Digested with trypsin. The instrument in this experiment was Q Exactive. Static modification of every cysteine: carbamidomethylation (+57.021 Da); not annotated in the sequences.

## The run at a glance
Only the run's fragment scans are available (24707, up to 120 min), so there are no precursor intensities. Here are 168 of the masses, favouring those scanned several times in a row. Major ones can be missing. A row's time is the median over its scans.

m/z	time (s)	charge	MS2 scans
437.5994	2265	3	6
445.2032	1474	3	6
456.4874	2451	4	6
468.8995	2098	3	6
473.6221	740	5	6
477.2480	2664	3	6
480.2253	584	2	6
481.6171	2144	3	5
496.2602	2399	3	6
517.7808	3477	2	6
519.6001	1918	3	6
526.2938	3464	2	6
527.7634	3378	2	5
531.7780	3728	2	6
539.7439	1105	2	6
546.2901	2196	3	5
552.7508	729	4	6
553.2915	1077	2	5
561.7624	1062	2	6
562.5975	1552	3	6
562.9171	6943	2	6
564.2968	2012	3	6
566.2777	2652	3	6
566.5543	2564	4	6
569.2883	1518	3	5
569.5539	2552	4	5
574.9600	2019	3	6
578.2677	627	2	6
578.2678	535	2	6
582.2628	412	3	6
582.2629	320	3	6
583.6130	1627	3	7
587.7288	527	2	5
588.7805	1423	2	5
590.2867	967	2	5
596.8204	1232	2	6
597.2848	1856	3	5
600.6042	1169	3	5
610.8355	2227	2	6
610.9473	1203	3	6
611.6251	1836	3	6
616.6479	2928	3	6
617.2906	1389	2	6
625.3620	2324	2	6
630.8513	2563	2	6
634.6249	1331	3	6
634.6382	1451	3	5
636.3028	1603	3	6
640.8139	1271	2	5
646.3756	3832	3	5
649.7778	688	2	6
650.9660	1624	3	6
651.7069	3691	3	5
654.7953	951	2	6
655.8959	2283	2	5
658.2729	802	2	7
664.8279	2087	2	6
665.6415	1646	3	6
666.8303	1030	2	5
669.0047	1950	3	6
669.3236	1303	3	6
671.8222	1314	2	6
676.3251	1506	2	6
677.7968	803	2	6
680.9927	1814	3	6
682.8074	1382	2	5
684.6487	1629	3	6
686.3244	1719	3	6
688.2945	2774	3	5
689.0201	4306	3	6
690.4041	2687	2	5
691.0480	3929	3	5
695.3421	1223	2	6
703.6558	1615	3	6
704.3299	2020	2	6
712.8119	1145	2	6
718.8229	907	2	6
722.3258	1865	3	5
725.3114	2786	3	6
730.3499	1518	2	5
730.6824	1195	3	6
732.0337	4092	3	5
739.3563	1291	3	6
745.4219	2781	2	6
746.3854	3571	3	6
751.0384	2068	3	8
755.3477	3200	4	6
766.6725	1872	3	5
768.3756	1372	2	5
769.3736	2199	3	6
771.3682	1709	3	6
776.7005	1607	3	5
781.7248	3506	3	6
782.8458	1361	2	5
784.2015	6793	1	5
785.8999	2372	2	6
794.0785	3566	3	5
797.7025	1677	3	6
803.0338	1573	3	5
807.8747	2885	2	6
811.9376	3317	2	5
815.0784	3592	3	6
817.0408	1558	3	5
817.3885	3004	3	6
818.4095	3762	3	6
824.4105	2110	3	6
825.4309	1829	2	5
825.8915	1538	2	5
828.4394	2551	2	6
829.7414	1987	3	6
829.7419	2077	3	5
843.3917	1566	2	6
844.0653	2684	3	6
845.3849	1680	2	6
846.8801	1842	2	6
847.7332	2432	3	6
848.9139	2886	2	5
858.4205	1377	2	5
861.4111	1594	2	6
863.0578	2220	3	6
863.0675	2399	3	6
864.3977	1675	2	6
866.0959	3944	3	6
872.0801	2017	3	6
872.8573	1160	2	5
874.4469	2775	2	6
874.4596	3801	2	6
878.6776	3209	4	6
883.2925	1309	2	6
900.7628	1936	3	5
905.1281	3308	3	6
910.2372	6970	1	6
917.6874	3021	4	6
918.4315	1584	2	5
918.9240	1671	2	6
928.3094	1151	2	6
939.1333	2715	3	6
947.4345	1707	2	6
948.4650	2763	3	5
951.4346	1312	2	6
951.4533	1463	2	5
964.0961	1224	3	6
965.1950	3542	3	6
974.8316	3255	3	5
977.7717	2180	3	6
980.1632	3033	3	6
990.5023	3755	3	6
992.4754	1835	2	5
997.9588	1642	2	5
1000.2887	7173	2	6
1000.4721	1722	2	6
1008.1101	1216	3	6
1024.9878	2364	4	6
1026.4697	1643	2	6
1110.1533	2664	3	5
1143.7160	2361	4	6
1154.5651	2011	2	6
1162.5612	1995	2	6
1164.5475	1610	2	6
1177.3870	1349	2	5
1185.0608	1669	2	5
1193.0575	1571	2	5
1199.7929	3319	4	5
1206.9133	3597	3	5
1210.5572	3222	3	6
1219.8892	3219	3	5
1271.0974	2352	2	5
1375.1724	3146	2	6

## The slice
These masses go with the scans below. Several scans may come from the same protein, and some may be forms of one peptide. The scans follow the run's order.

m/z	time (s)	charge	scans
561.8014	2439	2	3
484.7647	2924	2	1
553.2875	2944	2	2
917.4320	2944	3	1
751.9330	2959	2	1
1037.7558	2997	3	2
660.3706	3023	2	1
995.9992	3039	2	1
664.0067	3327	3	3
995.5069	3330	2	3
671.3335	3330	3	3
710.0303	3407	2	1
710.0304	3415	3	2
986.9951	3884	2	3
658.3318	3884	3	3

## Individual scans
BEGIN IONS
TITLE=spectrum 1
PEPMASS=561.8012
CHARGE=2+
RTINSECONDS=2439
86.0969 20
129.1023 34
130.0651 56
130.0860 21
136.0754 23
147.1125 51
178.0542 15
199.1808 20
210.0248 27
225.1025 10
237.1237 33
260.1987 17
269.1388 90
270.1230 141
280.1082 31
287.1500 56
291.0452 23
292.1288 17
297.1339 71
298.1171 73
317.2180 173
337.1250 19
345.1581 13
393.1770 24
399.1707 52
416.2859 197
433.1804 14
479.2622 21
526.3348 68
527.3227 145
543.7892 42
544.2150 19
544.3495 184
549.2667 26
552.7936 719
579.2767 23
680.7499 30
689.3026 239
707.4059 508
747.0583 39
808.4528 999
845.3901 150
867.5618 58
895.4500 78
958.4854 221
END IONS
Matches:
- QWTYQVGLK, 0.99
Annotated peaks: 147.11 y1 | 260.20 y2 | 317.22 y3 | 416.29 y4 | 544.35 y5 | 707.41 y6 | 808.45 y7 | 129.10 y1-H2O | 130.09 y1-NH3 | 527.32 y5-NH3 | 297.13 b2-H2O | 298.12 b2-NH3 | 399.17 b3-NH3 | 689.30 b5-H2O | 845.39 b7-H2O | 958.49 b8-H2O | 287.15 a2 | 552.79 prec-H2O++ | 292.13 internal YQ | 393.18 internal TYQ | 86.10 immonium L/I | 136.08 immonium Y

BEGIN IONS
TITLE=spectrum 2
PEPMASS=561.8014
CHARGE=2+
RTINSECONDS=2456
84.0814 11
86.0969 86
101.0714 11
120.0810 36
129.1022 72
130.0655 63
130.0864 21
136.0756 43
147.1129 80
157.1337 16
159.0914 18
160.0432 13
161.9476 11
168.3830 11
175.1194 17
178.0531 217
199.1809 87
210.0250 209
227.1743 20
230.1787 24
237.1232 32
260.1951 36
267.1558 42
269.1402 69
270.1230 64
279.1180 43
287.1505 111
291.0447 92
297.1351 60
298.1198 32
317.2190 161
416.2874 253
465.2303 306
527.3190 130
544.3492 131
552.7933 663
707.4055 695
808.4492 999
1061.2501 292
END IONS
The same precursor as scan 1 and at about the same time. Recurring here: scan 1's y1, y2, y3, y4, y5, y6 and y7.
Matches:
- QWTYQVGLK, 0.99
Annotated peaks: 147.11 y1 | 260.20 y2 | 317.22 y3 | 416.29 y4 | 544.35 y5 | 707.41 y6 | 808.45 y7 | 129.10 y1-H2O | 130.09 y1-NH3 | 527.32 y5-NH3 | 297.14 b2-H2O | 298.12 b2-NH3 | 101.07 a1 | 287.15 a2 | 552.79 prec-H2O++ | 84.08 immonium K-NH3 | 86.10 immonium L/I | 136.08 immonium Y | 159.09 immonium W

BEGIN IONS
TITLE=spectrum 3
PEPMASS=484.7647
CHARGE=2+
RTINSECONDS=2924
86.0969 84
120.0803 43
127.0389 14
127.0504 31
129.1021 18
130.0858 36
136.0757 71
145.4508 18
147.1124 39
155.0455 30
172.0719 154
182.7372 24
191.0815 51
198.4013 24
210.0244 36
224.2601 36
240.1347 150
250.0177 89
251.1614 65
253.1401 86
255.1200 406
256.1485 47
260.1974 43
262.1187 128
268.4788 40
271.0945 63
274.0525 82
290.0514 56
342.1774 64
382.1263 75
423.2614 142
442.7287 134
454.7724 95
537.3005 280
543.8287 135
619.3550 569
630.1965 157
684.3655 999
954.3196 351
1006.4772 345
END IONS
Matches:
- GNLFNYLK, 0.95
Annotated peaks: 147.11 y1 | 260.20 y2 | 423.26 y3 | 537.30 y4 | 684.37 y5 | 172.07 b2 | 129.10 y1-H2O | 130.09 y1-NH3 | 155.05 b2-NH3 | 86.10 immonium L/I | 120.08 immonium F | 136.08 immonium Y

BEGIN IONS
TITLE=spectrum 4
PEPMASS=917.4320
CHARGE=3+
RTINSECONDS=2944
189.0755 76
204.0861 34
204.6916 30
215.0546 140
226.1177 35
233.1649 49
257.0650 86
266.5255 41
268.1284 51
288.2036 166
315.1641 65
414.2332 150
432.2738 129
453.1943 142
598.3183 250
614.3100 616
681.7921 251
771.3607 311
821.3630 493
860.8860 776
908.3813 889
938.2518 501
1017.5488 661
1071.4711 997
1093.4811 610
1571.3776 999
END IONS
Matches:
- VSNLIYVDQPTGTGFSYSSSEDDIR, 0.90
Annotated peaks: 288.20 y2 | 821.36 y7 | 908.38 y8 | 1071.47 y9 | 681.79 y12++ | 414.23 b4 | 315.16 internal SNL

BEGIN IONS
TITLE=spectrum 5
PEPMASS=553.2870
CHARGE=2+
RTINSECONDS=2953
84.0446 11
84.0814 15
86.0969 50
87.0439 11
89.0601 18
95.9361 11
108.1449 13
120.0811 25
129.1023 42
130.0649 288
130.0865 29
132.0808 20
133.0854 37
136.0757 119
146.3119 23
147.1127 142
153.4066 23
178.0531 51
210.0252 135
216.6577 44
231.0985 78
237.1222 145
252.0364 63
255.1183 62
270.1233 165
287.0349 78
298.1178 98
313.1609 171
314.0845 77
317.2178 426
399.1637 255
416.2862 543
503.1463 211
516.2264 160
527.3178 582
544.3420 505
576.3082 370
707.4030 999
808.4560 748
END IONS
Against scan 1, this peptide measures about 17.03 Da lighter. The peaks in common include that scan's y1, y3, y4, y5, y6 and y7.
Matches:
- [Gln->pyro-Glu]-QWTYQVGLK, 0.99
Annotated peaks: 147.11 y1 | 317.22 y3 | 416.29 y4 | 544.34 y5 | 707.40 y6 | 808.46 y7 | 298.12 b2 | 399.16 b3 | 129.10 y1-H2O | 130.09 y1-NH3 | 527.32 y5-NH3 | 84.04 a1 | 270.12 a2 | 84.08 immonium K-NH3 | 86.10 immonium L/I | 136.08 immonium Y

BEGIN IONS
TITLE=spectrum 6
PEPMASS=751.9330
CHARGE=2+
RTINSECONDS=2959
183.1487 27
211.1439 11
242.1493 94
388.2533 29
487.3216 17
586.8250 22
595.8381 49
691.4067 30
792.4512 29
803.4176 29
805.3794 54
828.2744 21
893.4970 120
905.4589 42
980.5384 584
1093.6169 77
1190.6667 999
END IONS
Matches:
- AGIAPLSTTGFVLQK, 0.99
Annotated peaks: 388.25 y3 | 487.32 y4 | 691.41 y6 | 792.45 y7 | 893.50 y8 | 980.54 y9 | 1093.62 y10 | 1190.67 y11 | 595.84 y11++ | 242.15 b3 | 586.83 y11-H2O++ | 183.15 internal PL-CO | 211.14 internal PL

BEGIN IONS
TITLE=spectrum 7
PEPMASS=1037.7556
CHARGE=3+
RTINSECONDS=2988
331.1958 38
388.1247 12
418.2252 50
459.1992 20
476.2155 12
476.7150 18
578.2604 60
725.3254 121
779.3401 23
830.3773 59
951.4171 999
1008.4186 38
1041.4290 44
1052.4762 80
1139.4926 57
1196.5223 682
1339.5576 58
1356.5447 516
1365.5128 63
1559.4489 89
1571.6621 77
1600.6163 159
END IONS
Matches:
- GGALCSGNLCCSQFGWCGSTPEFCSPSK, 0.90
Annotated peaks: 331.20 y3 | 418.23 y4 | 578.26 y5 | 725.33 y6 | 951.42 y8 | 476.22 y8++ | 1052.48 y9 | 1139.49 y10 | 1196.52 y11 | 1356.54 y12 | 459.20 b5 | 830.38 b9 | 1365.51 b13

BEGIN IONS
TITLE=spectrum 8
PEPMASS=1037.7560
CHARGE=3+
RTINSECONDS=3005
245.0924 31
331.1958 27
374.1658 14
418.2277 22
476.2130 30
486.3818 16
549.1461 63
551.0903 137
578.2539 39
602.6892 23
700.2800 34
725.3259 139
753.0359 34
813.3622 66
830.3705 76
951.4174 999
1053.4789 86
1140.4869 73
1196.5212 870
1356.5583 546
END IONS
The same precursor as scan 7 and at about the same time. Recurring here: scan 7's y3, y4, y5, y6, y8, y8++, y11 and y12.
Matches:
- GGALCSGNLCCSQFGWCGSTPEFCSPSK, 0.90
Annotated peaks: 331.20 y3 | 418.23 y4 | 578.25 y5 | 725.33 y6 | 951.42 y8 | 476.21 y8++ | 1196.52 y11 | 1356.56 y12 | 830.37 b9 | 374.17 internal PEF

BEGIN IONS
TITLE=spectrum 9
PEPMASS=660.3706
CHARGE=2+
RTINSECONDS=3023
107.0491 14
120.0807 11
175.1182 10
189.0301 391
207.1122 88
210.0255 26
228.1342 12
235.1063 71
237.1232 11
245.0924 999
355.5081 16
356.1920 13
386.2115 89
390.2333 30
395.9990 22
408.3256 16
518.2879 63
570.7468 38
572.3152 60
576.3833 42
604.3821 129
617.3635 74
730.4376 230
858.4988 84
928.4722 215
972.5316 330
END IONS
Matches:
- SFINQLVQGSVK, 0.99
Annotated peaks: 390.23 y4 | 518.29 y5 | 617.36 y6 | 730.44 y7 | 858.50 y8 | 972.53 y9 | 235.11 b2 | 207.11 a2 | 356.19 internal INQ | 120.08 immonium F

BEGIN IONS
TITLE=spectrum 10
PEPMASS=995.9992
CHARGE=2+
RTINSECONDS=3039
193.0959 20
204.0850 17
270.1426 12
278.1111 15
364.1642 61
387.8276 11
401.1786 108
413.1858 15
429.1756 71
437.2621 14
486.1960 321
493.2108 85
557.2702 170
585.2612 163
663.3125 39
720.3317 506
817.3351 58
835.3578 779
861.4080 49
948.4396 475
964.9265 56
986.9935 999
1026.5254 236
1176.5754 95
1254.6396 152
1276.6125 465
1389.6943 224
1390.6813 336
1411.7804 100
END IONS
Matches:
- QPGYGVITNIIN[Deamidated]GGIECGK, 0.90
Annotated peaks: 364.16 y3 | 493.21 y4 | 663.31 y6 | 720.33 y7 | 835.36 y8 | 948.44 y9 | 1276.61 y12 | 1389.69 y13 | 429.18 b4-NH3 | 486.20 b5-NH3 | 585.26 b6-NH3 | 1026.53 b10-NH3 | 1254.64 b12-NH3 | 986.99 prec-H2O++ | 278.11 internal GYG

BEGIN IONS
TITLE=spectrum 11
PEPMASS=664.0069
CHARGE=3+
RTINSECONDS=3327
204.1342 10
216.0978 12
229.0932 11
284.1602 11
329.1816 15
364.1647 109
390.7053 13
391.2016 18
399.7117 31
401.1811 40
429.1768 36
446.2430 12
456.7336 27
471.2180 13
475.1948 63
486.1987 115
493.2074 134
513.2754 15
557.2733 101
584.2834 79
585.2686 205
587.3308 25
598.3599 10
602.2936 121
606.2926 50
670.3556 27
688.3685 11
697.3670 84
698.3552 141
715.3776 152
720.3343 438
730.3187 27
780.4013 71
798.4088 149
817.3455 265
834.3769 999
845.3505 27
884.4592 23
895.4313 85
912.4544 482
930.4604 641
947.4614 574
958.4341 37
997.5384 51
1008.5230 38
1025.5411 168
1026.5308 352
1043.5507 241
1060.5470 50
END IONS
Relative to scan 10, the neutral mass is about 0.98 Da lighter. The peaks in common include scan 10's y3, y4 and y7. Shifted by that mass: scan 10's y8 to 834.38, y9 to 947.46.
Matches:
- QPGYGVITNIINGGIECGK, 0.99
Annotated peaks: 204.13 y2 | 364.16 y3 | 493.21 y4 | 606.29 y5 | 720.33 y7 | 834.38 y8 | 947.46 y9 | 1060.55 y10 | 602.29 b6 | 715.38 b7 | 930.46 b9 | 1043.55 b10 | 475.19 y4-H2O | 817.35 y8-NH3 | 429.18 b4-NH3 | 486.20 b5-NH3 | 584.28 b6-H2O | 585.27 b6-NH3 | 697.37 b7-H2O | 698.36 b7-NH3 | 798.41 b8-H2O | 912.45 b9-H2O | 1025.54 b10-H2O | 1026.53 b10-NH3 | 216.10 internal TN | 229.09 internal NGG | 329.18 internal ITN

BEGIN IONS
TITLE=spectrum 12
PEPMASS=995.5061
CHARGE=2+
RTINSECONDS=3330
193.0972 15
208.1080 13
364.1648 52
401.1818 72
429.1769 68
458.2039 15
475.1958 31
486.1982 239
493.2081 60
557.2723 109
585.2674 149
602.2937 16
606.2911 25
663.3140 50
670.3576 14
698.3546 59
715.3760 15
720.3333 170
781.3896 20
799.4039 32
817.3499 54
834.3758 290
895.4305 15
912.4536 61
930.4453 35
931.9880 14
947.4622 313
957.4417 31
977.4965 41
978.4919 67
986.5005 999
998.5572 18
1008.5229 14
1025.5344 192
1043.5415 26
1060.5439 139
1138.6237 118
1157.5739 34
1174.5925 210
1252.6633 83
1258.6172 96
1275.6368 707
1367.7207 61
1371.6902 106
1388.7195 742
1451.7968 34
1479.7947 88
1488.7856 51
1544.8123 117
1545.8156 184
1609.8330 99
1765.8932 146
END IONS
Same neutral mass as scan 11, at another charge and at about the same time. Shared peaks include scan 11's b7, y3, y4, y5, y7, y8, y9 and y10.
Matches:
- QPGYGVITNIINGGIECGK, 0.99
Annotated peaks: 364.16 y3 | 493.21 y4 | 606.29 y5 | 663.31 y6 | 720.33 y7 | 834.38 y8 | 947.46 y9 | 1060.54 y10 | 1174.59 y11 | 1275.64 y12 | 1388.72 y13 | 1544.81 y15 | 602.29 b6 | 715.38 b7 | 475.20 y4-H2O | 817.35 y8-NH3 | 1258.62 y12-NH3 | 1371.69 y13-NH3 | 208.11 b2-H2O | 429.18 b4-NH3 | 486.20 b5-NH3 | 585.27 b6-NH3 | 698.35 b7-NH3 | 799.40 b8-NH3 | 912.45 b9-H2O | 1025.53 b10-H2O | 1138.62 b11-H2O | 1252.66 b12-H2O | 1479.79 b15-H2O | 1609.83 b16-NH3 | 986.50 prec-H2O++ | 1545.82 y15 M+1

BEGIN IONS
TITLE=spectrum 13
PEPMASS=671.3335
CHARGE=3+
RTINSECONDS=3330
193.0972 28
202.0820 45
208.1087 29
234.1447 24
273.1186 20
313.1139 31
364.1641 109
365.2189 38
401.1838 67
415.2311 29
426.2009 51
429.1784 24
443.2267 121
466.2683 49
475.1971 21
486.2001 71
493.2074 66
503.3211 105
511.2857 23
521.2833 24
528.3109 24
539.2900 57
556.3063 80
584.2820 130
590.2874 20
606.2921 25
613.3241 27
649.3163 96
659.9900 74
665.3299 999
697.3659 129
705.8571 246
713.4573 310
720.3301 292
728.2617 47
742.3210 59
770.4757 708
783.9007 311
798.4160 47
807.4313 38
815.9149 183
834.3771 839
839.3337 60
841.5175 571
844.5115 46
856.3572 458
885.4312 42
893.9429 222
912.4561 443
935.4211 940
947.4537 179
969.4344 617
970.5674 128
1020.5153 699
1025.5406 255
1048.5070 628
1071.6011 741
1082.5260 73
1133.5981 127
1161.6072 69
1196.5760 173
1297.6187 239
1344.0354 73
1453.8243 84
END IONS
Matches: not identified

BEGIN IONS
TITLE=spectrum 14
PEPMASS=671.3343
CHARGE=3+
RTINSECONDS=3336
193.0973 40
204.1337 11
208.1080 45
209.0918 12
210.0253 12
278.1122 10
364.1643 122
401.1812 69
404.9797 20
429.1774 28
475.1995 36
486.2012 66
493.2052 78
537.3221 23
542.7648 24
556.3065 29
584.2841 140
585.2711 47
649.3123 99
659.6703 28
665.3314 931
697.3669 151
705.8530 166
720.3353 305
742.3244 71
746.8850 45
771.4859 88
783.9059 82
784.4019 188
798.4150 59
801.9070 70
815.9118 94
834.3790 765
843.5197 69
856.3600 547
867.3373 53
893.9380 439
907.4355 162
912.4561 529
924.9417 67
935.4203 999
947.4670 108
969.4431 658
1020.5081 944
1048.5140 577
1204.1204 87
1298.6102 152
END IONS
Compared with scan 11, the neutral mass is about 21.98 Da heavier. Recurring here: that scan's y2 and y3. Moved by the same mass: that scan's y7 to 742.32, y8 to 856.36, y9 to 969.44.
Matches:
- QPGYGVITNIINGGIECGK + a sodium ion in place of a proton (+21.982 Da) (site open), 0.90
Annotated peaks: 204.13 y2 | 364.16 y3 | 742.32 y7 | 856.36 y8 | 969.44 y9 | 649.31 y12++ | 705.85 y13++ | 783.91 y15++ | 893.94 y17++ | 746.89 y14-NH3++ | 208.11 b2-H2O | 209.09 b2-NH3 | 429.18 b4-NH3 | 486.20 b5-NH3 | 584.28 b6-H2O | 585.27 b6-NH3 | 697.37 b7-H2O | 798.42 b8-H2O | 912.46 b9-H2O | 665.33 prec-H2O+++ | 278.11 internal GYG

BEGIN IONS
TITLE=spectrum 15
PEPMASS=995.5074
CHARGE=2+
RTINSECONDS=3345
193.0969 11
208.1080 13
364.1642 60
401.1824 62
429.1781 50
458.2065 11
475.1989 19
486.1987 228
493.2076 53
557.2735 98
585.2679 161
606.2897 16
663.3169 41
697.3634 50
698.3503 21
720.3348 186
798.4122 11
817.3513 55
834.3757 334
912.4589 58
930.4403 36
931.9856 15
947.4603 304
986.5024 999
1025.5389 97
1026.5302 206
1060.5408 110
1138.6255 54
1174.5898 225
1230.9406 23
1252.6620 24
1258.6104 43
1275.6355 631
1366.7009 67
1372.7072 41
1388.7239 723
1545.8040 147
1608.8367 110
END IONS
Same neutral mass as scan 11, in a different charge state and at about the same time. The peaks in common include scan 11's y3, y4, y5, y7, y8, y9 and y10.
Matches:
- QPGYGVITNIINGGIECGK, 0.99
Annotated peaks: 364.16 y3 | 493.21 y4 | 606.29 y5 | 663.32 y6 | 720.33 y7 | 834.38 y8 | 947.46 y9 | 1060.54 y10 | 1174.59 y11 | 1275.64 y12 | 1388.72 y13 | 475.20 y4-H2O | 817.35 y8-NH3 | 930.44 y9-NH3 | 1258.61 y12-NH3 | 208.11 b2-H2O | 429.18 b4-NH3 | 486.20 b5-NH3 | 585.27 b6-NH3 | 697.36 b7-H2O | 698.35 b7-NH3 | 798.41 b8-H2O | 912.46 b9-H2O | 1025.54 b10-H2O | 1026.53 b10-NH3 | 1138.63 b11-H2O | 1252.66 b12-H2O | 1366.70 b14-H2O | 1608.84 b16-H2O | 986.50 prec-H2O++

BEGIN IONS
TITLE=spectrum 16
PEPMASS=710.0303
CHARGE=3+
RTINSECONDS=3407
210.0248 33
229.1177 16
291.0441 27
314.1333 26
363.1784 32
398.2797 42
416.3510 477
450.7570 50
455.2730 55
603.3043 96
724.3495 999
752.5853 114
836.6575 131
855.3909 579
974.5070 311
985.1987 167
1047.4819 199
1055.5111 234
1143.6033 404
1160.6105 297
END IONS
Matches:
- KGVIWFDQVSLMPTDTYK, 0.90
Annotated peaks: 724.35 y6 | 855.39 y7 | 1055.51 y9 | 398.28 b4 | 974.51 b8 | 1160.61 b10 | 314.13 internal PTD

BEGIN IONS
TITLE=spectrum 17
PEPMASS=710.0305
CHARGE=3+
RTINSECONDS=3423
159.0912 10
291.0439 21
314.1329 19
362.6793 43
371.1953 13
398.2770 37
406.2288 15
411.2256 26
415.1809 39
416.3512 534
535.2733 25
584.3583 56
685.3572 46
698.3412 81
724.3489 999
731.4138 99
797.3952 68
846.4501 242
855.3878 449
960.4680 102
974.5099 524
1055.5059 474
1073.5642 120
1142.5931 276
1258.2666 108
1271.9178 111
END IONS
The same precursor as scan 16 and at about the same time. The peaks in common include scan 16's b4, b8, y6, y7 and y9.
Matches:
- KGVIWFDQVSLMPTDTYK, 0.99
Annotated peaks: 411.23 y3 | 724.35 y6 | 362.68 y6++ | 855.39 y7 | 1055.51 y9 | 398.28 b4 | 584.36 b5 | 731.41 b6 | 846.45 b7 | 974.51 b8 | 1073.56 b9 | 1142.59 b10-H2O | 314.13 internal PTD | 415.18 internal PTDT | 159.09 immonium W

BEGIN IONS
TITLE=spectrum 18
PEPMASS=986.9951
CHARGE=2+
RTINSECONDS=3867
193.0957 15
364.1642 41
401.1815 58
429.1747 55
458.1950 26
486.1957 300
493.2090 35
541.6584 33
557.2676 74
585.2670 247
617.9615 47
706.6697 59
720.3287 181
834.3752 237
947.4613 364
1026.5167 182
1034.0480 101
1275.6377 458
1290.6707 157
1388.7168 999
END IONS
Compared with scan 12, this peptide measures about 17.02 Da lighter. Recurring here: that scan's y3, y4, y7, y8, y9, y12 and y13. Shifted by that mass: scan 12's b6 to 585.27.
Matches:
- [Gln->pyro-Glu]-QPGYGVITNIINGGIECGK, 0.99
Annotated peaks: 364.16 y3 | 493.21 y4 | 720.33 y7 | 834.38 y8 | 947.46 y9 | 1275.64 y12 | 1388.72 y13 | 429.17 b4 | 486.20 b5 | 585.27 b6 | 1026.52 b10 | 401.18 a4 | 557.27 a6

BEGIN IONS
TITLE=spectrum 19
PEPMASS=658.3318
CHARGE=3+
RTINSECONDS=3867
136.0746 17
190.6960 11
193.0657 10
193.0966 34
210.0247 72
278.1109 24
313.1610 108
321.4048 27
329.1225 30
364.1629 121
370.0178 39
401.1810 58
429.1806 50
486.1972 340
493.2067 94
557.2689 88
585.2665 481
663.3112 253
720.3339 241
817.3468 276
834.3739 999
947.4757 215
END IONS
The same neutral mass as scan 18, in a different charge state and at about the same time. Shared peaks include scan 18's b4, b5, b6, y3, y4, y7 and y8.
Matches:
- [Gln->pyro-Glu]-QPGYGVITNIINGGIECGK, 0.99
Annotated peaks: 364.16 y3 | 493.21 y4 | 663.31 y6 | 720.33 y7 | 834.37 y8 | 429.18 b4 | 486.20 b5 | 585.27 b6 | 817.35 y8-NH3 | 401.18 a4 | 557.27 a6 | 278.11 internal GYG | 136.07 immonium Y

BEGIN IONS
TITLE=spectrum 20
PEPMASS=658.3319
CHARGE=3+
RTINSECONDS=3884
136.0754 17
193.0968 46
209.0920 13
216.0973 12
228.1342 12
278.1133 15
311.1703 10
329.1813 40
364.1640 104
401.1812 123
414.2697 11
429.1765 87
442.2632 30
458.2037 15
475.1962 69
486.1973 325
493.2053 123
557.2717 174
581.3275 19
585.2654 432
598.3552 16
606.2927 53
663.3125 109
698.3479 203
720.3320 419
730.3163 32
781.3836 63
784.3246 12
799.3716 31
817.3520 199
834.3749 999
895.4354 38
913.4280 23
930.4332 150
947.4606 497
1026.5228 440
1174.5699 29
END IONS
The same precursor as scan 19 and at about the same time. Recurring here: that scan's b4, b5, b6, y3, y4, y6, y7 and y8.
Matches:
- [Gln->pyro-Glu]-QPGYGVITNIINGGIECGK, 0.99
Annotated peaks: 364.16 y3 | 493.21 y4 | 606.29 y5 | 663.31 y6 | 720.33 y7 | 834.37 y8 | 947.46 y9 | 209.09 b2 | 429.18 b4 | 486.20 b5 | 585.27 b6 | 698.35 b7 | 1026.52 b10 | 475.20 y4-H2O | 817.35 y8-NH3 | 930.43 y9-NH3 | 781.38 b8-H2O | 895.44 b9-H2O | 401.18 a4 | 458.20 a5 | 557.27 a6 | 216.10 internal TN | 228.13 internal NI | 278.11 internal GYG | 311.17 internal ITN-H2O | 329.18 internal ITN | 442.26 internal ITNI | 136.08 immonium Y

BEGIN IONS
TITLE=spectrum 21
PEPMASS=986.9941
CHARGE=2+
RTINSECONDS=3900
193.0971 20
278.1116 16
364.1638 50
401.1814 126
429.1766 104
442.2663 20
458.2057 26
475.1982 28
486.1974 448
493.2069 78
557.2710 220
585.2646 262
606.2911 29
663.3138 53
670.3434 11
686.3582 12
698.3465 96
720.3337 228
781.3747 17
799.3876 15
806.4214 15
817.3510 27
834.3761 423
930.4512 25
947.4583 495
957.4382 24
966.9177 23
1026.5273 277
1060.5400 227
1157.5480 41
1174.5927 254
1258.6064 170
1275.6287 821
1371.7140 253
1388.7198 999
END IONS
Same neutral mass as scan 19, at another charge. Recurring here: that scan's b4, b5, b6, y3, y4, y6, y7 and y8.
Matches:
- [Gln->pyro-Glu]-QPGYGVITNIINGGIECGK, 0.99
Annotated peaks: 364.16 y3 | 493.21 y4 | 606.29 y5 | 663.31 y6 | 720.33 y7 | 834.38 y8 | 947.46 y9 | 1060.54 y10 | 1174.59 y11 | 1275.63 y12 | 1388.72 y13 | 429.18 b4 | 486.20 b5 | 585.26 b6 | 698.35 b7 | 799.39 b8 | 1026.53 b10 | 475.20 y4-H2O | 817.35 y8-NH3 | 1157.55 y11-NH3 | 1258.61 y12-NH3 | 686.36 y13-NH3++ | 401.18 a4 | 458.21 a5 | 557.27 a6 | 278.11 internal GYG | 442.27 internal ITNI

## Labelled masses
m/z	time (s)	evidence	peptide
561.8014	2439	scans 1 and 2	QWTYQVGLK
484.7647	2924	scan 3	GNLFNYLK
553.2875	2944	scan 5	[Gln->pyro-Glu]-QWTYQVGLK
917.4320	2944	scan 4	VSNLIYVDQPTGTGFSYSSSEDDIR
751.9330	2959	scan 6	AGIAPLSTTGFVLQK
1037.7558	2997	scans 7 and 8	GGALCSGNLCCSQFGWCGSTPEFCSPSK
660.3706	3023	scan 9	SFINQLVQGSVK
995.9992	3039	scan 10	QPGYGVITNIIN[Deamidated]GGIECGK
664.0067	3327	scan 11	QPGYGVITNIINGGIECGK
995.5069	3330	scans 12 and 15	QPGYGVITNIINGGIECGK
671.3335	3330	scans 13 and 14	QPGYGVITNIINGGIECGK with a sodium ion in place of a proton (+21.982 Da) (unlocalised)
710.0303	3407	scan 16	KGVIWFDQVSLMPTDTYK
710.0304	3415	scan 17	KGVIWFDQVSLMPTDTYK
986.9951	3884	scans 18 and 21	[Gln->pyro-Glu]-QPGYGVITNIINGGIECGK
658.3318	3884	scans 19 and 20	[Gln->pyro-Glu]-QPGYGVITNIINGGIECGK